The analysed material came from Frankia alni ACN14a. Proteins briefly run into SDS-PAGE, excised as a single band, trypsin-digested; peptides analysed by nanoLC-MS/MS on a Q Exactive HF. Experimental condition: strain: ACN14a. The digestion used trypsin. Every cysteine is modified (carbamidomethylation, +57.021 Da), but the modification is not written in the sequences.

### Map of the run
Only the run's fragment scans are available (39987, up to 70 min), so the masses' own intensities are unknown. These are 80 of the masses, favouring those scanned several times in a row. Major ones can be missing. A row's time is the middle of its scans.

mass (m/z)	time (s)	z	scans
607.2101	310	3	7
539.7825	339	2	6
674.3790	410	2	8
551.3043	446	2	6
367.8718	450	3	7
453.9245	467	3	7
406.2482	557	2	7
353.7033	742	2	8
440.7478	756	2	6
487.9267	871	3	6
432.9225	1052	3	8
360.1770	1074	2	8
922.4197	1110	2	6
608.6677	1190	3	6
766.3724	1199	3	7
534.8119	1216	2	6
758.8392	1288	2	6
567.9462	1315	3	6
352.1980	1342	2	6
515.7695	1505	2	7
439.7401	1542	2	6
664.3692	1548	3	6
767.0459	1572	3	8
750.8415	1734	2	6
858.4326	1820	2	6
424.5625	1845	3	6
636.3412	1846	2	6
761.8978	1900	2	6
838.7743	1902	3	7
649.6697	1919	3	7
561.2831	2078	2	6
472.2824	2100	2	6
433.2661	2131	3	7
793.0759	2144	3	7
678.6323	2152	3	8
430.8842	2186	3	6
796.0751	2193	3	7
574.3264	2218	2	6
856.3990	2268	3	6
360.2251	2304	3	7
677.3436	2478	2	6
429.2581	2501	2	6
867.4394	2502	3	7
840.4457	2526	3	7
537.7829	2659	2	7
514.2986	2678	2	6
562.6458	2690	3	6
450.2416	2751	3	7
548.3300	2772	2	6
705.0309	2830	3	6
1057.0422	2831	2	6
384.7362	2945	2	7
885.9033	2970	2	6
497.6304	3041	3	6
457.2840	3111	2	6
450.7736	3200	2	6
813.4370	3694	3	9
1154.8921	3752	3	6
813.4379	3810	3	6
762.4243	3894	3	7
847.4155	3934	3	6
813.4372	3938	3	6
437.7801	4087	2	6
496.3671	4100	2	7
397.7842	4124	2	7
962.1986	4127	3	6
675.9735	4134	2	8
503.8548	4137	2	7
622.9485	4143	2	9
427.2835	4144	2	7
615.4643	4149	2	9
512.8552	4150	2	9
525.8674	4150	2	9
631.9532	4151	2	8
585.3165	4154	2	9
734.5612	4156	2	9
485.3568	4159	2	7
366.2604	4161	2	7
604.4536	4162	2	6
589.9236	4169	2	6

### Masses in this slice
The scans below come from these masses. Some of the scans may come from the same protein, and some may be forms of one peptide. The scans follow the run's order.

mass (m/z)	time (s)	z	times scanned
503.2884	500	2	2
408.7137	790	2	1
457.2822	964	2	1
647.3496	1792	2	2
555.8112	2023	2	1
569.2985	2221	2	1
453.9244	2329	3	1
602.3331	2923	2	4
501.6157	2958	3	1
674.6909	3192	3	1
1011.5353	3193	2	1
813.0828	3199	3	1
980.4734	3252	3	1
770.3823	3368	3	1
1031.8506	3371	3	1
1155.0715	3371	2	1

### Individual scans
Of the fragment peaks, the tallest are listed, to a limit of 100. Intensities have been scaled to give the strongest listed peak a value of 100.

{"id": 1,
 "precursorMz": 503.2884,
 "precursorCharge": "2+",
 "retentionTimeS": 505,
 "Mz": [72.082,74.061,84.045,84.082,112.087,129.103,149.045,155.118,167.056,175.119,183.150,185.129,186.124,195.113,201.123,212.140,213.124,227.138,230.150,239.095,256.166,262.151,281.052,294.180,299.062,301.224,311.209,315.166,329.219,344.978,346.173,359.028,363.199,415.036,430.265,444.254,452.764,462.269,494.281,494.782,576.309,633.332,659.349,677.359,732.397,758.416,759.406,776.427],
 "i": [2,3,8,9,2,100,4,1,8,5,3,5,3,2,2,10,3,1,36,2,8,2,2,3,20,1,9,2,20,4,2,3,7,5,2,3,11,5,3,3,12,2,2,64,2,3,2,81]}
Ions assigned: 72.082 is imm(V); 74.061 is a1+; 84.082 is imm(K-NH3); 112.087 is imm(R-NH3); 175.119 is y1+; 201.123 is int. VT; 212.140 is b2-H2O+; 213.124 is b2-NH3+; 230.150 is b2+; 262.151 is y2+; 301.224 is a3+; 311.209 is b3-H2O+; 315.166 is int. VTN; 329.219 is b3+; 346.173 is y3-NH3+; 363.199 is y3+; 430.265 is b4+; 444.254 is y4-H2O+; 452.764 is y8++; 462.269 is y4+; 494.281 is precursor-H2O++; 494.782 is precursor-H2O++ isotope; 576.309 is y5+; 659.349 is y6-H2O+; 677.359 is y6+; 758.416 is y7-H2O+; 759.406 is y7-NH3+; 776.427 is y7+
Sequence: TKVTNVTSR
Certainty: 0.99
Alternative assignments: none

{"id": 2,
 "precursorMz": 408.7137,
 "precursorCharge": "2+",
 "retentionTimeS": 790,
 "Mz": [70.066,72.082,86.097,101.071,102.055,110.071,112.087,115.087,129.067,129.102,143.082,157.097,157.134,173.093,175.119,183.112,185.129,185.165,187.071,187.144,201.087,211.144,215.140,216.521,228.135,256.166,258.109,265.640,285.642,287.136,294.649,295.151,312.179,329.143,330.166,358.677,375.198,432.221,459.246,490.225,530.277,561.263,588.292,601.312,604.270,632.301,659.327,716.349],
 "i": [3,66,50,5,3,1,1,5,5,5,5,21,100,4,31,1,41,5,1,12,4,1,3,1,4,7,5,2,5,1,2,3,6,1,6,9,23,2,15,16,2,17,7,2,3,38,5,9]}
Ions assigned: 86.097 is imm(L/I); 102.055 is imm(E); 112.087 is imm(R-NH3); 115.087 is int. AA-CO; 143.082 is int. AA; 157.134 is a2+; 173.093 is int. AE-CO; 175.119 is y1+; 185.129 is b2+; 187.071 is int. AD; 201.087 is int. AE; 256.166 is b3+; 258.109 is int. AAD; 287.136 is y2-NH3+; 329.143 is int. AADA; 375.198 is y3+; 490.225 is y4+; 561.263 is y5+; 632.301 is y6+
Sequence: ALAADAER
Certainty: 0.90
Alternative assignments: none
Probable co-eluting peptide: VGAEFHR/2 at m/z 408.21, with 157.097 is b2+; 228.135 is b3+; 312.179 is y2+; 459.246 is y3+; 588.292 is y4+; 659.327 is y5+; 716.349 is y6+

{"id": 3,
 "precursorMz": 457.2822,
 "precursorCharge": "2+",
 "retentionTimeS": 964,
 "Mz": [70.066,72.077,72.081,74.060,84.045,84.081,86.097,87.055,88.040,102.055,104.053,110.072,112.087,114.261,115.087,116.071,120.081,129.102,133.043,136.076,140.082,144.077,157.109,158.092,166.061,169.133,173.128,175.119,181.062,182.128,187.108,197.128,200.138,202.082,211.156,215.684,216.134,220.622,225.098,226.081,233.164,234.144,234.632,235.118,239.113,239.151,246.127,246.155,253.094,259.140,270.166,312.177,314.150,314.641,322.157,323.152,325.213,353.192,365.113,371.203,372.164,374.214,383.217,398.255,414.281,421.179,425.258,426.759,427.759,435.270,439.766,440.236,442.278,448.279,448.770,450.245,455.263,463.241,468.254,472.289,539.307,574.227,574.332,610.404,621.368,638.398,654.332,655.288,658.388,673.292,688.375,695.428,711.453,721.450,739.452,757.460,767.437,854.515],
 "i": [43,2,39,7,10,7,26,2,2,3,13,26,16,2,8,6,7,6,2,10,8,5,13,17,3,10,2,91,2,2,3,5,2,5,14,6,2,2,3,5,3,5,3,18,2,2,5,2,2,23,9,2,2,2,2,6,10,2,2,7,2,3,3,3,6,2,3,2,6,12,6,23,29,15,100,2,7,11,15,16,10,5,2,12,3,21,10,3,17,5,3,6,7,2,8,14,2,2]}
Ions assigned: 70.066 is imm(P); 72.081 is imm(V); 74.060 is imm(T); 112.087 is imm(R-NH3); 157.109 is y1-H2O+; 158.092 is y1-NH3+; 169.133 is int. VP-CO; 175.119 is y1+; 187.108 is int. VS; 197.128 is int. VP; 239.151 is b2-NH3+; 259.140 is y2-NH3+; 270.166 is b5++; 414.281 is a4+; 425.258 is b4-NH3+; 442.278 is b4+; 448.279 is precursor-H2O++; 448.770 is precursor-NH3++; 455.263 is y4-NH3+; 472.289 is y4+; 610.404 is a6+; 621.368 is b6-NH3+; 638.398 is b6+; 658.388 is y6+; 711.453 is a7+; 739.452 is b7+; 757.460 is y7+
Sequence: RVSVPVTR
Certainty: 0.99
Alternative assignments: none
Probable co-eluting peptide: AYHDSVVMPHSK/3 at m/z 457.56, with 234.144 is y2+; 371.203 is y3+; 468.254 is y4+; 574.227 is b5+; 673.292 is b6+

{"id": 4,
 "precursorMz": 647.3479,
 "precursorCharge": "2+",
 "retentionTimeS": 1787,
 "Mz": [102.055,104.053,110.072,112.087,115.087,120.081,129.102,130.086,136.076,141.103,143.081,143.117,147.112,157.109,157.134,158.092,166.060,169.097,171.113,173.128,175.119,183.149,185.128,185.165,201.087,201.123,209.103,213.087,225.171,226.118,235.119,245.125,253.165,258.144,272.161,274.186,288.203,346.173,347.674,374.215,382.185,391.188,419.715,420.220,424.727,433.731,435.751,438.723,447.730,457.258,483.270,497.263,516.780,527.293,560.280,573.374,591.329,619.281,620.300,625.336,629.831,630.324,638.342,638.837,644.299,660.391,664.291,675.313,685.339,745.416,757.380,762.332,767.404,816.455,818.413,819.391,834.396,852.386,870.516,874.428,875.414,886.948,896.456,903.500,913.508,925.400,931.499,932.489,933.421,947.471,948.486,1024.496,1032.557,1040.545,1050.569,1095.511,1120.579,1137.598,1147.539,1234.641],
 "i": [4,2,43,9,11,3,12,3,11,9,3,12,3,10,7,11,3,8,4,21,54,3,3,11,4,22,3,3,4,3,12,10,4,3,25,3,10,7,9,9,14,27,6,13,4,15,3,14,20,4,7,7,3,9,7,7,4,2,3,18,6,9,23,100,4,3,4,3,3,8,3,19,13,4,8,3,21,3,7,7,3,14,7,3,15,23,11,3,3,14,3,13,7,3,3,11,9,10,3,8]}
Ions assigned: 102.055 is imm(E); 112.087 is imm(R-NH3); 120.081 is imm(F); 157.109 is y1-H2O+; 158.092 is y1-NH3+; 175.119 is y1+; 245.125 is y2-NH3+; 253.165 is b2-NH3+; 346.173 is y3-NH3+; 516.780 is b9++; 527.293 is b4+; 638.342 is precursor-H2O++; 638.837 is precursor-NH3++; 767.404 is y7+; 818.413 is b7+; 896.456 is y8+; 903.500 is a8+; 931.499 is b8+; 1024.496 is y9+; 1032.557 is b9+; 1120.579 is y10-NH3+; 1137.598 is y10+
Sequence: RLQESFGLTSR
Certainty: 0.99
Alternative assignments: none
Probable co-eluting peptide: SIAVYSDADAGAR/2 at m/z 648.31, with 201.123 is b2+; 272.161 is b3+; 374.215 is y4+; 560.280 is y6+; 925.400 is y9+; 1095.511 is y11+

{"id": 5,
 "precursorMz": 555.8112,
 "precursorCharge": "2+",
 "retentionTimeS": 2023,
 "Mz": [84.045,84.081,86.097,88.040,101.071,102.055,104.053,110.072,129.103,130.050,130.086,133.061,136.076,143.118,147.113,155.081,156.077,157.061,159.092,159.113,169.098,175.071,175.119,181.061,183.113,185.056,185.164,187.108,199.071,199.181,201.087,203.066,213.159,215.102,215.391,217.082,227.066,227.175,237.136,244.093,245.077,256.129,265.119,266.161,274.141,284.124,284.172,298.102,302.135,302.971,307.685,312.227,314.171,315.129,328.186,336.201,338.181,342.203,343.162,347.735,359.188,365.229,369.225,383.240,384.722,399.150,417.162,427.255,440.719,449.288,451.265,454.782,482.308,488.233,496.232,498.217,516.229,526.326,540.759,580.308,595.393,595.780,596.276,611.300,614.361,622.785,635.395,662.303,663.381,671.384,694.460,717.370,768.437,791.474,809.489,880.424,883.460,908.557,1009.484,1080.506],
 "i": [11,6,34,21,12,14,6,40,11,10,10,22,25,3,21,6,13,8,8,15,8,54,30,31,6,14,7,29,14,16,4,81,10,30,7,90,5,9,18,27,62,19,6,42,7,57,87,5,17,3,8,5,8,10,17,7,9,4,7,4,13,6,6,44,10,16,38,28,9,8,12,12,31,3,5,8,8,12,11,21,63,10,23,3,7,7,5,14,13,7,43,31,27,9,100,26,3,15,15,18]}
Ions assigned: 84.081 is imm(K-NH3); 86.097 is imm(L/I); 88.040 is a1+; 110.072 is imm(H); 129.103 is y1-H2O+; 130.086 is y1-NH3+; 147.113 is y1+; 159.113 is int. SV-CO; 169.098 is int. SV-H2O; 175.071 is a2+; 185.056 is b2-H2O+; 185.164 is int. VL-CO; 187.108 is int. SV; 203.066 is b2+; 213.159 is int. VL; 215.102 is int. VD; 237.136 is int. VH; 266.161 is y2-H2O+; 274.141 is a3+; 284.124 is b3-H2O+; 284.172 is y2+; 302.135 is b3+; 312.227 is int. VLV; 314.171 is int. VDV; 328.186 is int. DVL; 336.201 is int. VVH; 347.735 is y6++; 365.229 is y3-H2O+; 383.240 is y3+; 399.150 is b4-H2O+; 417.162 is b4+; 427.255 is int. VDVL; 449.288 is int. LVVH; 454.782 is y8++; 482.308 is y4+; 488.233 is a5+; 498.217 is b5-H2O+; 516.229 is b5+; 595.393 is y5+; 611.300 is b6-H2O+; 694.460 is y6+; 791.474 is y7-H2O+; 809.489 is y7+; 908.557 is y8+
Sequence: DSVDVLVVHK
Certainty: 0.99
Alternative assignments: none
Probable co-eluting peptide: DEVDQAEYHELYR/3 at m/z 556.25, with 175.119 is y1+; 245.077 is b2+; 338.181 is y2+; 451.265 is y3+; 580.308 is y4+; 717.370 is y5+; 1080.506 is y8+

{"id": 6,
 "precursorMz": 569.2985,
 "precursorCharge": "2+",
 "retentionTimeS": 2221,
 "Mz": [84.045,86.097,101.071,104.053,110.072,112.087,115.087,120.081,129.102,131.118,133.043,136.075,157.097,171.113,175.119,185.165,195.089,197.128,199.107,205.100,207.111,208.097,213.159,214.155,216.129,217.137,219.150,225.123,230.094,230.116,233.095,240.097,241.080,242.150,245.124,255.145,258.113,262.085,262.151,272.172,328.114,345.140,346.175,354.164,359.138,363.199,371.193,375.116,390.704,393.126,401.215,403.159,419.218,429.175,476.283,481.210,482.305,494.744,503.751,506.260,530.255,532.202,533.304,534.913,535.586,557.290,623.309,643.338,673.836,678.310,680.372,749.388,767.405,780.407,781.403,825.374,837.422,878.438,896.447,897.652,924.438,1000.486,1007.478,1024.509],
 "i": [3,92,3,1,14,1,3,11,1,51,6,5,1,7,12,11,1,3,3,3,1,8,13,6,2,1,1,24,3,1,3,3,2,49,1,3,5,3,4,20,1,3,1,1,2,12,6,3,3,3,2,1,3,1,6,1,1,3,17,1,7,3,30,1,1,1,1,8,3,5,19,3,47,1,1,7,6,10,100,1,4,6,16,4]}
Against scan 4, the neutral mass is about 156.10 Da lighter. The peaks in common include that scan's y1+, y7+, y8+ and y9+. Shifted by that mass: that scan's b4+ to 371.193 (b3+ here).
Ions assigned: 84.045 is imm(E-H2O); 86.097 is imm(L/I); 101.071 is imm(Q); 112.087 is imm(R-NH3); 120.081 is imm(F); 171.113 is int. GL; 175.119 is y1+; 214.155 is a2+; 225.123 is b2-NH3+; 242.150 is b2+; 245.124 is y2-NH3+; 262.151 is y2+; 345.140 is int. QES; 346.175 is y3-NH3+; 354.164 is b3-NH3+; 363.199 is y3+; 371.193 is b3+; 476.283 is y4+; 503.751 is y9-H2O++; 533.304 is y5+; 680.372 is y6+; 749.388 is y7-H2O+; 767.405 is y7+; 878.438 is y8-H2O+; 896.447 is y8+; 1007.478 is y9-NH3+; 1024.509 is y9+
Sequence: LQESFGLTSR
Certainty: 0.99
Alternative assignments: none
Probable co-eluting peptide: TPCTMLYGHIEEPR/3 at m/z 568.60, with 199.107 is b2+; 272.172 is y2+; 359.138 is b3+; 401.215 is y3+; 530.255 is y4+; 643.338 is y5+; 837.422 is y7+; 1000.486 is y8+

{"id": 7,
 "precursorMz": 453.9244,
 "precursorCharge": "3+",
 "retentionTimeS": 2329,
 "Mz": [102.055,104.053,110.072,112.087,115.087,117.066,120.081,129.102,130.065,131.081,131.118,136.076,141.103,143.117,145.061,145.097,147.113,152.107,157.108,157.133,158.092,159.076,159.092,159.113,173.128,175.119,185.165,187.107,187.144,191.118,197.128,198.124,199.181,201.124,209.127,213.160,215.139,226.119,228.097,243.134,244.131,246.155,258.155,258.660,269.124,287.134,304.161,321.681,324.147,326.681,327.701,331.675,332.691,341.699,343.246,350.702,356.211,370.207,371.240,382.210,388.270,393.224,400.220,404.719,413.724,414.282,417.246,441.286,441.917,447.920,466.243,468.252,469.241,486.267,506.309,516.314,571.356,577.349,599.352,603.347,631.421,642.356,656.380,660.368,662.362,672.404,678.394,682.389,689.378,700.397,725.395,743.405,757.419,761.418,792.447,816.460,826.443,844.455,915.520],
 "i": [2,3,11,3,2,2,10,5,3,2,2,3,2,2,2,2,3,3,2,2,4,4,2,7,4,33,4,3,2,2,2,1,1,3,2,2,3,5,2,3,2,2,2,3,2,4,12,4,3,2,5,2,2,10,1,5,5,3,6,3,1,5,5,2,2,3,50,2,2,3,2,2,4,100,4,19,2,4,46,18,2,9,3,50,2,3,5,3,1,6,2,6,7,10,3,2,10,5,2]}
Ions assigned: 102.055 is imm(E); 112.087 is imm(R-NH3); 117.066 is int. GS-CO; 131.081 is int. TG-CO; 145.061 is int. GS; 157.108 is y1-H2O+; 158.092 is y1-NH3+; 159.076 is int. TG; 159.113 is int. SV-CO; 175.119 is y1+; 185.165 is int. VL-CO; 187.107 is int. SV; 187.144 is int. TL-CO; 197.128 is int. TL-H2O; 209.127 is y3++; 213.160 is int. VL; 215.139 is int. TL; 226.119 is int. GSV-H2O; 243.134 is int. LE; 244.131 is int. GSV; 258.155 is b2+; 258.660 is y4++; 287.134 is y2-NH3+; 304.161 is y2+; 321.681 is y6-H2O++; 341.699 is b6-H2O++; 343.246 is a3+; 350.702 is b6++; 370.207 is b7-H2O++; 371.240 is b3+; 400.220 is y3-NH3+; 413.724 is b8-H2O++; 417.246 is y3+; 447.920 is precursor-H2O+++; 468.252 is b4-H2O+; 469.241 is b4-NH3+; 486.267 is b4+; 516.314 is y4+; 571.356 is a5+; 599.352 is b5+; 603.347 is y5+; 642.356 is y6-H2O+; 660.368 is y6+; 672.404 is a6+; 682.389 is b6-H2O+; 700.397 is b6+; 743.405 is y7-H2O+; 757.419 is b7+; 761.418 is y7+; 816.460 is a8+; 826.443 is b8-H2O+; 844.455 is b8+
Sequence: RTLDLTGSVLER
Certainty: 0.99
Alternative assignments: none
Probable co-eluting peptide: HWEKVTALFAR/3 at m/z 453.25, with 246.155 is y2+; 324.147 is b2+; 393.224 is y3+; 506.309 is y4+; 577.349 is y5+; 678.394 is y6+

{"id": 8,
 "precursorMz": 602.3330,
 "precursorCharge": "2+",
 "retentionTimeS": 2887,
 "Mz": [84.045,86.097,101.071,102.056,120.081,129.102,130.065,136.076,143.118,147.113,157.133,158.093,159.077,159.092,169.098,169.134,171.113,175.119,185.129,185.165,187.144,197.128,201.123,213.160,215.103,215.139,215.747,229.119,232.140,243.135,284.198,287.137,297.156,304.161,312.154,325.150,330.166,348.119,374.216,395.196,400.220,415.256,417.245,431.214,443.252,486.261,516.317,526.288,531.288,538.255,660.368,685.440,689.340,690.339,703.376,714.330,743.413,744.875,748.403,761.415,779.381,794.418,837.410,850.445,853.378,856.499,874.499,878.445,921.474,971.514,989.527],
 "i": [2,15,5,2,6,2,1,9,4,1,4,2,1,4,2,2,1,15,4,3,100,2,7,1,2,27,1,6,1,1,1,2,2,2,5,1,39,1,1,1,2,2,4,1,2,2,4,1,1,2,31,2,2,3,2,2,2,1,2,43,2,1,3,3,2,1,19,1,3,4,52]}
Relative to scan 7, this peptide measures about 156.10 Da lighter. The peaks in common include that scan's y1+, y2+, y3+, y4+, y6+ and y7+. Shifted by that mass: that scan's b3+ to 215.139 (b2+ here), b4+ to 330.166 (b3+ here), b5+ to 443.252 (b4+ here).
Ions assigned: 84.045 is imm(E-H2O); 86.097 is imm(L/I); 102.056 is imm(E); 158.093 is y1-NH3+; 159.077 is int. TG; 175.119 is y1+; 185.165 is int. VL-CO; 187.144 is a2+; 197.128 is b2-H2O+; 201.123 is int. LD-CO; 213.160 is int. VL; 215.139 is b2+; 229.119 is int. LD; 243.135 is int. LE; 287.137 is y2-NH3+; 304.161 is y2+; 312.154 is b3-H2O+; 330.166 is b3+; 400.220 is y3-NH3+; 415.256 is a4+; 417.245 is y3+; 443.252 is b4+; 486.261 is y9-H2O++; 516.317 is y4+; 526.288 is b5-H2O+; 660.368 is y6+; 761.415 is y7+; 874.499 is y8+; 971.514 is y9-H2O+; 989.527 is y9+
Sequence: TLDLTGSVLER
Certainty: 0.99
Alternative assignments: none

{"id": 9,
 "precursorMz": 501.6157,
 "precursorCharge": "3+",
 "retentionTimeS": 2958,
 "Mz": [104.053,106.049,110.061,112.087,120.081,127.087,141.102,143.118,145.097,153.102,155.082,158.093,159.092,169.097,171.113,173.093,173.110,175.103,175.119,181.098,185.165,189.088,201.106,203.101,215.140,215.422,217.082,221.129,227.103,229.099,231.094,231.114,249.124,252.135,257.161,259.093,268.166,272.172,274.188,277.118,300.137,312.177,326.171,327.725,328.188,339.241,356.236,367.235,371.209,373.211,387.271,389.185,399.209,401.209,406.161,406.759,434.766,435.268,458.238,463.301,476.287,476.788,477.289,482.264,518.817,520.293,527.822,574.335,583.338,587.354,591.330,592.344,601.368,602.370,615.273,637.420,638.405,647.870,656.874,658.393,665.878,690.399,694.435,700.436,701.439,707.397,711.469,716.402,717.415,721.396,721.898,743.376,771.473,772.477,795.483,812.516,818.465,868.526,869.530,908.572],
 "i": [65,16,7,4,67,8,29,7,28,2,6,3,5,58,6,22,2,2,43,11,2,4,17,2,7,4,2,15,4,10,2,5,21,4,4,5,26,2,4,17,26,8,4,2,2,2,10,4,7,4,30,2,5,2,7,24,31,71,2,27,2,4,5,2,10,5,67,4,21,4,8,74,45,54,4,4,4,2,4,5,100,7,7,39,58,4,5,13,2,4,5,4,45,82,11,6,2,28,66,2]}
Ions assigned: 112.087 is imm(R-NH3); 120.081 is imm(F); 145.097 is a2+; 155.082 is b2-H2O+; 158.093 is y1-NH3+; 173.093 is b2+; 175.119 is y1+; 268.166 is int. GPL; 327.725 is y5++; 356.236 is y6++; 406.161 is int. FEE; 406.759 is y7++; 463.301 is y8++; 518.817 is y9-H2O++; 527.822 is y9++; 583.338 is y10-H2O++; 592.344 is y10++; 637.420 is y5-NH3+; 656.874 is y11-H2O++; 665.878 is y11++; 694.435 is y6-NH3+; 707.397 is y12-H2O++; 711.469 is y6+; 716.402 is y12++; 795.483 is y7-NH3+; 812.516 is y7+; 908.572 is y8-NH3+
Sequence: ATFEEITGPLLRR
Certainty: 0.99
Alternative assignments: none
Probable co-eluting peptide: MPAVVDLVR/2 at m/z 500.29, with 229.099 is b2+; 274.188 is y2+; 300.137 is b3+; 387.271 is y3+; 399.209 is b4+; 601.368 is y5+; 700.436 is y6+; 771.473 is y7+; 868.526 is y8+

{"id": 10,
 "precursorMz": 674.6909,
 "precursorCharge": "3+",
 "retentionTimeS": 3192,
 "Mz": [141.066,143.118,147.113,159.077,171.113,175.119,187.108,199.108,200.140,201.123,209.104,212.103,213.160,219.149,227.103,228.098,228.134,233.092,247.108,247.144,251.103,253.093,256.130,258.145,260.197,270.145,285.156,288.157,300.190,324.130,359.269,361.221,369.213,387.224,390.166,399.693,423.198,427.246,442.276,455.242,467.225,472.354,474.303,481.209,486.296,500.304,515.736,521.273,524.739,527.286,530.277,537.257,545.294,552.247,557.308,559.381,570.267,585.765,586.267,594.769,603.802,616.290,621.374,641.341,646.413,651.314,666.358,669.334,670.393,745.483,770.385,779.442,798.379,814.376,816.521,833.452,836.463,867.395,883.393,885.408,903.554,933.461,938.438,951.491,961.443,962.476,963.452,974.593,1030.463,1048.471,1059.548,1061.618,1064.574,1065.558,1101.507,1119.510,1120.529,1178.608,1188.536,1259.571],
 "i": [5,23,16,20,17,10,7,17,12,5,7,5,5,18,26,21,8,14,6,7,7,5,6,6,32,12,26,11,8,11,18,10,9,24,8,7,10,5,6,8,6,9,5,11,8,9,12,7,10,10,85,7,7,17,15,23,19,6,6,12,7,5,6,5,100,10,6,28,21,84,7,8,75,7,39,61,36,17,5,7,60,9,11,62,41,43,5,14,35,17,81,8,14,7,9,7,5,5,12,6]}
Ions assigned: 141.066 is int. SA-H2O; 147.113 is y1+; 159.077 is int. SA; 187.108 is int. VS; 201.123 is int. SL; 209.104 is int. AH; 213.160 is int. LV; 219.149 is a2+; 233.092 is int. YS-H2O; 247.144 is b2+; 251.103 is int. YS; 253.093 is int. HD; 258.145 is int. SAV; 260.197 is y2+; 270.145 is int. SSL-H2O; 288.157 is int. SSL; 300.190 is int. SLV; 324.130 is int. AHD; 359.269 is y3+; 387.224 is int. VSSL; 399.693 is b7++; 423.198 is int. VAHD; 427.246 is a4+; 455.242 is b4+; 472.354 is y4+; 515.736 is b9-H2O++; 524.739 is b9++; 559.381 is y5+; 570.267 is b5+; 594.769 is b11-H2O++; 641.341 is a6+; 646.413 is y6+; 669.334 is b6+; 745.483 is y7+; 770.385 is a7+; 798.379 is b7+; 816.521 is y8+; 903.554 is y9+; 961.443 is b8+; 974.593 is y10+; 1030.463 is b9-H2O+; 1048.471 is b9+; 1061.618 is y11+; 1101.507 is b10-H2O+; 1119.510 is b10+; 1188.536 is b11-H2O+; 1259.571 is b12-H2O+
Sequence: FVAHDVEYSASAVSSLVLK
Certainty: 0.99
Alternative assignments: none
Probable co-eluting peptide: GLNLDGGTFISVR/2 at m/z 674.86, with 171.113 is b2+; 175.119 is y1+; 285.156 is b3+; 361.221 is y3+; 474.303 is y4+; 621.374 is y5+; 779.442 is y7+; 836.463 is y8+; 951.491 is y9+; 1064.574 is y10+

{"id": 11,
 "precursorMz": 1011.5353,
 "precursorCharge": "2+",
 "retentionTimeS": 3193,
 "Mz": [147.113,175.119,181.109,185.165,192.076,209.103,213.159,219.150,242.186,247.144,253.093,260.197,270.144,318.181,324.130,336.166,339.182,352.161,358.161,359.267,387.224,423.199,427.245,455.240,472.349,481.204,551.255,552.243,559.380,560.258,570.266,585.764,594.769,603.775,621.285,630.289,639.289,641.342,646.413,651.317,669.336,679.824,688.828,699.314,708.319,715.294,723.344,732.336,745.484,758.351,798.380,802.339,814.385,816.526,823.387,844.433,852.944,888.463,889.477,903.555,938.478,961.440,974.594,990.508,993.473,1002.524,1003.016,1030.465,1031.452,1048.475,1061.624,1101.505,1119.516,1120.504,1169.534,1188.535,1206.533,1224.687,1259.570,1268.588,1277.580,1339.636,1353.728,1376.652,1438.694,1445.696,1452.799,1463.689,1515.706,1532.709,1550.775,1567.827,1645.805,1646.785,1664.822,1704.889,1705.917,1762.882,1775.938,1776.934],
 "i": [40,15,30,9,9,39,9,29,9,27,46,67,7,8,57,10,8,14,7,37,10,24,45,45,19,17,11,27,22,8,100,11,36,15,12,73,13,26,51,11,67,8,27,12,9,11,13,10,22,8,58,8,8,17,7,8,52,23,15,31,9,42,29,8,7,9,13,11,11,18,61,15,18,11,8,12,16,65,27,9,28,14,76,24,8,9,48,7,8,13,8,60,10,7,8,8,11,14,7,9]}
Same neutral mass as scan 10, at another charge and at about the same time. Recurring here: that scan's y4+, y5+, y6+, y7+, y8+, y9+, y10+ and y11+.
Ions assigned: 147.113 is y1+; 181.109 is int. AH-CO; 185.165 is int. LV-CO; 209.103 is int. AH; 213.159 is int. LV; 219.150 is a2+; 242.186 is y2-H2O+; 247.144 is b2+; 253.093 is int. HD; 260.197 is y2+; 318.181 is b3+; 324.130 is int. AHD; 352.161 is int. HDV; 359.267 is y3+; 387.224 is int. VSSL; 423.199 is int. VAHD; 427.245 is a4+; 455.240 is b4+; 472.349 is y4+; 481.204 is int. HDVE; 551.255 is b10-H2O++; 559.380 is y5+; 560.258 is b10++; 570.266 is b5+; 594.769 is b11-H2O++; 603.775 is b11++; 630.289 is b12-H2O++; 639.289 is b12++; 641.342 is a6+; 646.413 is y6+; 651.317 is b6-H2O+; 669.336 is b6+; 679.824 is b13-H2O++; 688.828 is b13++; 723.344 is b14-H2O++; 732.336 is b14++; 745.484 is y7+; 798.380 is b7+; 816.526 is y8+; 823.387 is b16-H2O++; 844.433 is y16-NH3++; 852.944 is y16++; 888.463 is y17++; 903.555 is y9+; 938.478 is b18++; 961.440 is b8+; 974.594 is y10+; 1002.524 is precursor-H2O++; 1003.016 is precursor-NH3++; 1030.465 is b9-H2O+; 1048.475 is b9+; 1061.624 is y11+; 1101.505 is b10-H2O+; 1119.516 is b10+; 1188.535 is b11-H2O+; 1206.533 is b11+; 1224.687 is y12+; 1259.570 is b12-H2O+; 1277.580 is b12+; 1353.728 is y13+; 1376.652 is b13+; 1452.799 is y14+; 1463.689 is b14+; 1532.709 is b15-H2O+; 1567.827 is y15+; 1645.805 is b16-H2O+; 1704.889 is y16+; 1762.882 is b17+; 1775.938 is y17+; 1776.934 is y17+ isotope
Sequence: FVAHDVEYSASAVSSLVLK
Certainty: 0.99
Alternative assignments: none

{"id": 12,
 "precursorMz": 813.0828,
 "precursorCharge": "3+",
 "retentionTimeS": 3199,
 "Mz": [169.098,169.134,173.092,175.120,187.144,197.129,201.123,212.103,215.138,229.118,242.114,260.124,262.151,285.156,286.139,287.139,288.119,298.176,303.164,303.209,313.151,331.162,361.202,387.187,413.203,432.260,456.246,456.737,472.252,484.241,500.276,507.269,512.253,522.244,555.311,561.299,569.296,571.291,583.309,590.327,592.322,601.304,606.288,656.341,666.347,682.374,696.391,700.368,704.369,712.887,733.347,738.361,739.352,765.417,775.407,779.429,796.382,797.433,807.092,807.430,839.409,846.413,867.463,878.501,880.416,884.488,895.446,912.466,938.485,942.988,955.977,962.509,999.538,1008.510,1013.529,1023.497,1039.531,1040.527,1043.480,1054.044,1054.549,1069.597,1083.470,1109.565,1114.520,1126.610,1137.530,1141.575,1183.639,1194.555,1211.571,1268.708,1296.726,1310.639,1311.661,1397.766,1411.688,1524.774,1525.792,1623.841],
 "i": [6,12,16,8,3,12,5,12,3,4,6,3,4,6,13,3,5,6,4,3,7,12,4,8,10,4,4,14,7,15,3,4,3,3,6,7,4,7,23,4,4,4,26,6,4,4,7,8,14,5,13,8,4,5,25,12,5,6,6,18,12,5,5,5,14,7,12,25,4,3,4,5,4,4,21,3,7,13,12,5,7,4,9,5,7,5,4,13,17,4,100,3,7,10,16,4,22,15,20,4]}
Ions assigned: 173.092 is b2+; 212.103 is b3-H2O+; 242.114 is int. TGT-H2O; 260.124 is int. TGT; 286.139 is int. DAV; 288.119 is int. TDA; 298.176 is int. TPV; 313.151 is b4-H2O+; 331.162 is b4+; 387.187 is int. VTDA; 413.203 is int. PVTD; 432.260 is y3+; 484.241 is int. PVTDA; 522.244 is y8++; 561.299 is y4+; 583.309 is int. PVTDAV; 606.288 is y10++; 733.347 is y6+; 796.382 is b9-H2O+; 880.416 is y7+; 895.446 is b10-H2O+; 955.977 is y17++; 1043.480 is y8+; 1054.044 is y19++; 1054.549 is y19++ isotope; 1114.520 is y9+; 1211.571 is y10+; 1310.639 is y11+; 1411.688 is y12+; 1524.774 is y13+; 1623.841 is y14+
Sequence: ATGTPVTDAVITVPAYFGDEERK
Certainty: 0.99
Alternative assignments: none

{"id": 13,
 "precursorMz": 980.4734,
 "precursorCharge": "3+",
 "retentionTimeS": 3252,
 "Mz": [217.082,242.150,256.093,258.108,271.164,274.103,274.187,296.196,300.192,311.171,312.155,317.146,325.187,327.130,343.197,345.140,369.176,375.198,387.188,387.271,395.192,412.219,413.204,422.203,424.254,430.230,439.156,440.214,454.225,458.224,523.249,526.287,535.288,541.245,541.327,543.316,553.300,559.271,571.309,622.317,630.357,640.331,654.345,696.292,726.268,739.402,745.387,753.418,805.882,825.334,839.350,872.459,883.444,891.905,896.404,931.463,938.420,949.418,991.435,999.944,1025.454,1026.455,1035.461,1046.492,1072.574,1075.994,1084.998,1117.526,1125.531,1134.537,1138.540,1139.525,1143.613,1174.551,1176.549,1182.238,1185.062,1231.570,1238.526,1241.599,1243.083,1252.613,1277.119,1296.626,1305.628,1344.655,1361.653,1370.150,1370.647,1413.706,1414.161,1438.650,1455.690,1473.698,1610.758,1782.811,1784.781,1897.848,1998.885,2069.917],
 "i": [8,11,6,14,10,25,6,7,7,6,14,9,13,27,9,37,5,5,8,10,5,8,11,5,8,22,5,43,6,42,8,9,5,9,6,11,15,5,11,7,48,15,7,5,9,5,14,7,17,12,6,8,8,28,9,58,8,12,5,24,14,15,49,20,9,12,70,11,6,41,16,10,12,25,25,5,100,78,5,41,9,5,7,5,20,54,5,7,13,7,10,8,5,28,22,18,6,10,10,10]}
Ions assigned: 217.082 is int. SE; 242.150 is int. GAI; 256.093 is int. SEG-H2O; 258.108 is int. EGA; 274.103 is int. SEG; 274.187 is y2+; 300.192 is int. TVV; 312.155 is b3-H2O+; 343.197 is int. GAIT; 345.140 is int. SEGA; 369.176 is b4-H2O+; 387.188 is b4+; 387.271 is y3+; 430.230 is a5+; 439.156 is int. GDHE; 440.214 is b5-H2O+; 458.224 is b5+; 543.316 is a6+; 553.300 is b6-H2O+; 559.271 is y9++; 571.309 is b6+; 630.357 is y5+; 654.345 is b7-H2O+; 745.387 is y6+; 753.418 is b8-H2O+; 805.882 is y14++; 883.444 is b18++; 891.905 is y16++; 931.463 is y7+; 949.418 is y17++; 991.435 is y18-NH3++; 999.944 is y18++; 1026.455 is y19-H2O++; 1035.461 is y19++; 1046.492 is y8+; 1075.994 is y20-H2O++; 1084.998 is y20++; 1117.526 is y9+; 1125.531 is y21-H2O++; 1134.537 is y21++; 1174.551 is y10+; 1176.549 is y22-NH3++; 1185.062 is y22++; 1231.570 is y11+; 1241.599 is y23++; 1277.119 is y24++; 1296.626 is y25-H2O++; 1305.628 is y25++; 1344.655 is y12+; 1370.150 is y26++; 1370.647 is y26++ isotope; 1455.690 is y13-H2O+; 1473.698 is y13+; 1610.758 is y14+; 1782.811 is y16+; 1897.848 is y17+; 1998.885 is y18+; 2069.917 is y19+
Sequence: LSEGAITVVATDGDHELGGADWDNELVR
Certainty: 0.99
Alternative assignments: none

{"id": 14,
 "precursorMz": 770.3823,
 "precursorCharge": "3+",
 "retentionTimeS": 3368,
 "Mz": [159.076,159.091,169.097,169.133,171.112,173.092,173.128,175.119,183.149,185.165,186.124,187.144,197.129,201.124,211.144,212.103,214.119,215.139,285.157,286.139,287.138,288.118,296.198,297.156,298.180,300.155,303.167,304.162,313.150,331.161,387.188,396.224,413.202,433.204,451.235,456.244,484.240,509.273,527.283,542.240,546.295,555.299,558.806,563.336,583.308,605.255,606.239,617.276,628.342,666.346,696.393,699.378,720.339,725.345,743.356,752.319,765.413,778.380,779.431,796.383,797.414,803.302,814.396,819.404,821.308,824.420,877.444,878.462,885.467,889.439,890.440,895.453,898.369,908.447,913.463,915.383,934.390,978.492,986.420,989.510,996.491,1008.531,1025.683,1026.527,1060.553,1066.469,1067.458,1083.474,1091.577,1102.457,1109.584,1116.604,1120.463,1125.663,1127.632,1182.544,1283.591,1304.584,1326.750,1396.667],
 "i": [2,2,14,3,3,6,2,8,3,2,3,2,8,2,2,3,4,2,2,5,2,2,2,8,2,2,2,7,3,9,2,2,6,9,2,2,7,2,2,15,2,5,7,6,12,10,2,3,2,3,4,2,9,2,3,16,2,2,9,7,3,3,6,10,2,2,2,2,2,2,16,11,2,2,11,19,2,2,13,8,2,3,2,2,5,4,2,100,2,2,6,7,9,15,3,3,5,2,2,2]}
Relative to scan 12, the neutral mass is about 128.10 Da lighter. Recurring here: scan 12's b2+ and b4+. Shifted by that mass: scan 12's y3+ to 304.162 (y2+ here), y4+ to 433.204 (y3+ here), y6+ to 605.255 (y5+ here), y7+ to 752.319 (y6+ here), y8+ to 915.383 (y7+ here).
Ions assigned: 159.076 is int. TG; 169.097 is int. PA; 169.133 is int. PV-CO; 171.112 is int. AV; 173.092 is b2+; 173.128 is int. VT-CO; 175.119 is y1+; 187.144 is int. IT-CO; 197.129 is int. PV; 201.124 is int. VT; 212.103 is b3-H2O+; 215.139 is int. IT; 286.139 is int. DAV; 287.138 is y2-NH3+; 288.118 is int. TDA; 303.167 is a4+; 304.162 is y2+; 313.150 is b4-H2O+; 331.161 is b4+; 387.188 is int. VTDA; 413.202 is int. PVTD; 433.204 is y3+; 484.240 is int. PVTDA; 509.273 is b6-H2O+; 527.283 is b6+; 542.240 is y9++; 583.308 is int. PVTDAV; 605.255 is y5+; 725.345 is b8-H2O+; 743.356 is b8+; 752.319 is y6+; 796.383 is b9-H2O+; 814.396 is b9+; 885.467 is a10+; 895.453 is b10-H2O+; 913.463 is b10+; 915.383 is y7+; 986.420 is y8+; 1008.531 is b11-H2O+; 1083.474 is y9+; 1109.584 is b12-H2O+; 1182.544 is y10+; 1283.591 is y11+; 1396.667 is y12+
Sequence: ATGTPVTDAVITVPAYFGDEER
Certainty: 0.99
Alternative assignments: none

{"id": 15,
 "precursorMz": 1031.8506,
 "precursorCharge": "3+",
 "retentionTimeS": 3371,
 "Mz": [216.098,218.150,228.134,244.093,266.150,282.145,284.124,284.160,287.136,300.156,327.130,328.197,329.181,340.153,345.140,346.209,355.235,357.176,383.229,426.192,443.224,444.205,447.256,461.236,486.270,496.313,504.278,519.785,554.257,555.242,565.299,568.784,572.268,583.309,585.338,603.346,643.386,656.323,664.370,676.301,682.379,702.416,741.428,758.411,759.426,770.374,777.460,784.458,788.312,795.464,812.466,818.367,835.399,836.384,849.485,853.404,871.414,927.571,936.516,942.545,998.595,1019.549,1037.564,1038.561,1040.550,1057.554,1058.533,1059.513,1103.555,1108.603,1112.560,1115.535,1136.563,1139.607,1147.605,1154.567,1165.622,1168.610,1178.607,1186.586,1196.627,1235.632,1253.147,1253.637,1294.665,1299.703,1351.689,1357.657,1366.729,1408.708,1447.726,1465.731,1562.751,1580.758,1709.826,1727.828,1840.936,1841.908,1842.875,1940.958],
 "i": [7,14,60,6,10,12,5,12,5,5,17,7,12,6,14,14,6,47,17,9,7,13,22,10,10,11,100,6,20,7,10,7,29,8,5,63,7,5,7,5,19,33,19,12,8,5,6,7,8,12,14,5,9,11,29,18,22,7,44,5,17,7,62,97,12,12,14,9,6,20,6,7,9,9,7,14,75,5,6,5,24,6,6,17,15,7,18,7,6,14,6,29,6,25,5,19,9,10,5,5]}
Ions assigned: 216.098 is int. SQ; 218.150 is y2+; 228.134 is b2+; 244.093 is int. GGE; 266.150 is int. PSV-H2O; 282.145 is int. PTT-H2O; 284.160 is int. PSV; 287.136 is int. GTQ; 300.156 is int. PTT; 327.130 is int. ESQ-H2O; 328.197 is y3-H2O+; 329.181 is a3+; 340.153 is b3-NH3+; 345.140 is int. ESQ; 346.209 is y3+; 357.176 is b3+; 383.229 is int. PSVV; 444.205 is b4+; 447.256 is y4+; 486.270 is y5-H2O+; 496.313 is int. PSVVL; 504.278 is y5+; 554.257 is b5-H2O+; 555.242 is b5-NH3+; 572.268 is b5+; 583.309 is y12++; 585.338 is y6-H2O+; 603.346 is y6+; 643.386 is int. PSVVLF; 702.416 is y7+; 770.374 is b7+; 849.485 is y8+; 853.404 is b8-H2O+; 871.414 is b8+; 936.516 is y9+; 1019.549 is y10-H2O+; 1037.564 is y10+; 1103.555 is y23-NH3++; 1108.603 is y11+; 1136.563 is b11-H2O+; 1147.605 is y12-H2O+; 1154.567 is b11+; 1165.622 is y12+; 1235.632 is b12-H2O+; 1253.637 is b12+; 1294.665 is y13+; 1351.689 is y14+; 1366.729 is b13+; 1408.708 is y15+; 1447.726 is y16-H2O+; 1465.731 is y16+; 1562.751 is y17-H2O+; 1580.758 is y17+; 1709.826 is y18-H2O+; 1727.828 is y18+
Sequence: NIESQPTTPSVVLFDGGGEGATSFVVGTQAK
Certainty: 0.99
Alternative assignments: none

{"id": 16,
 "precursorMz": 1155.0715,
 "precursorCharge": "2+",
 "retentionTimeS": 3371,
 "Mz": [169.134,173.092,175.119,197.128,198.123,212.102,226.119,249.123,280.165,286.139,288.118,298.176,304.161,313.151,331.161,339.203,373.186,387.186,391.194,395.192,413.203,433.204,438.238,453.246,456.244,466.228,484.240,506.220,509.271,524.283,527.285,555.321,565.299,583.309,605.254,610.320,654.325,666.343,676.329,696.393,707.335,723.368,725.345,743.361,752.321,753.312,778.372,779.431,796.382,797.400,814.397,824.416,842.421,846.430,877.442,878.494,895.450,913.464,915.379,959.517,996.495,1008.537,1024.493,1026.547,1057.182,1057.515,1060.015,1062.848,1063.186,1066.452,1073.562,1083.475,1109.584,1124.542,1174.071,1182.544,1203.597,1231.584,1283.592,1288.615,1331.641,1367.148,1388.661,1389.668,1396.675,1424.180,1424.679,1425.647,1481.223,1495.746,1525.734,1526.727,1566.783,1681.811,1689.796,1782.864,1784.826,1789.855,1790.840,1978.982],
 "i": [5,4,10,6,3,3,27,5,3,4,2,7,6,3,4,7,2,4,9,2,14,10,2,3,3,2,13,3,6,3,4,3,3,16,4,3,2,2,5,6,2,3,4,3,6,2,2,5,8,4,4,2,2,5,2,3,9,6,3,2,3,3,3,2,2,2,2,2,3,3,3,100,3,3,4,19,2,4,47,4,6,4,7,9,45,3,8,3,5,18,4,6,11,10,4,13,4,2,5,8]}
Same neutral mass as scan 14, at another charge and at about the same time. Recurring here: that scan's y3+, y5+, y6+, y7+, y9+, y10+, y11+ and y12+.
Ions assigned: 169.134 is int. PV-CO; 173.092 is b2+; 175.119 is y1+; 197.128 is int. PV; 212.102 is b3-H2O+; 280.165 is int. TPV-H2O; 286.139 is int. DAV; 288.118 is int. TDA; 298.176 is int. TPV; 304.161 is y2+; 313.151 is b4-H2O+; 331.161 is b4+; 387.186 is int. VTDA; 413.203 is int. PVTD; 433.204 is y3+; 484.240 is int. PVTDA; 509.271 is b6-H2O+; 527.285 is b6+; 583.309 is int. PVTDAV; 605.254 is y5+; 610.320 is b7-H2O+; 725.345 is b8-H2O+; 743.361 is b8+; 752.321 is y6+; 796.382 is b9-H2O+; 814.397 is b9+; 895.450 is b10-H2O+; 913.464 is b10+; 915.379 is y7+; 1008.537 is b11-H2O+; 1026.547 is b11+; 1060.015 is y20-H2O++; 1066.452 is y9-NH3+; 1083.475 is y9+; 1109.584 is b12-H2O+; 1182.544 is y10+; 1283.592 is y11+; 1396.675 is y12+; 1495.746 is y13+; 1566.783 is y14+; 1681.811 is y15+; 1782.864 is y16+; 1978.982 is y18+
Sequence: ATGTPVTDAVITVPAYFGDEER
Certainty: 0.99
Alternative assignments: none
Probable co-eluting peptide: EFPQLNASLDVEAGTVTYHGEENLGIAVDSER/3 at m/z 1154.23, with 391.194 is y3+; 506.220 is y4+; 676.329 is y6+; 846.430 is y8+; 959.517 is y9+; 1073.562 is y10+; 1331.641 is y12+; 1388.661 is y13+; 1525.734 is y14+

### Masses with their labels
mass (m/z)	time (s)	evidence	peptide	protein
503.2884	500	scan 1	TKVTNVTSR	Uncharacterized protein (Q0RDF1)
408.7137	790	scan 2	ALAADAER	Uncharacterized protein (Q0RDF1)
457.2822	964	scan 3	RVSVPVTR	Uncharacterized protein (Q0RDF1)
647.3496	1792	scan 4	RLQESFGLTSR	Uncharacterized protein (Q0RDF1)
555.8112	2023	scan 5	DSVDVLVVHK	Uncharacterized protein (Q0RDF1)
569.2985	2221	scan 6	LQESFGLTSR	Uncharacterized protein (Q0RDF1)
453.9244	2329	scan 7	RTLDLTGSVLER	Uncharacterized protein (Q0RDF1)
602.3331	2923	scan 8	TLDLTGSVLER	Uncharacterized protein (Q0RDF1)
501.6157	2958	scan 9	ATFEEITGPLLRR	Uncharacterized protein (Q0RDF1)
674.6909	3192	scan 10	FVAHDVEYSASAVSSLVLK	Uncharacterized protein (Q0RDF1)
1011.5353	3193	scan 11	FVAHDVEYSASAVSSLVLK	Uncharacterized protein (Q0RDF1)
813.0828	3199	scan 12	ATGTPVTDAVITVPAYFGDEERK	Uncharacterized protein (Q0RDF1)
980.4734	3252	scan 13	LSEGAITVVATDGDHELGGADWDNELVR	Uncharacterized protein (Q0RDF1)
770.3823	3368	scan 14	ATGTPVTDAVITVPAYFGDEER	Uncharacterized protein (Q0RDF1)
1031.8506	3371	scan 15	NIESQPTTPSVVLFDGGGEGATSFVVGTQAK	Uncharacterized protein (Q0RDF1)
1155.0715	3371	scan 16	ATGTPVTDAVITVPAYFGDEER	Uncharacterized protein (Q0RDF1)

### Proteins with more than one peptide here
- Scans 1, 2, 3, 4, 5, 6, 7, 8, 9, 10, 11, 12, 13, 14, 15 and 16: 14 peptides of Uncharacterized protein (FRAAL5893, Q0RDF1). These scans cover residues 27-57, 82-131, 187-214, 255-264, 267-298, 325-335 and 408-416 of its 551 residues.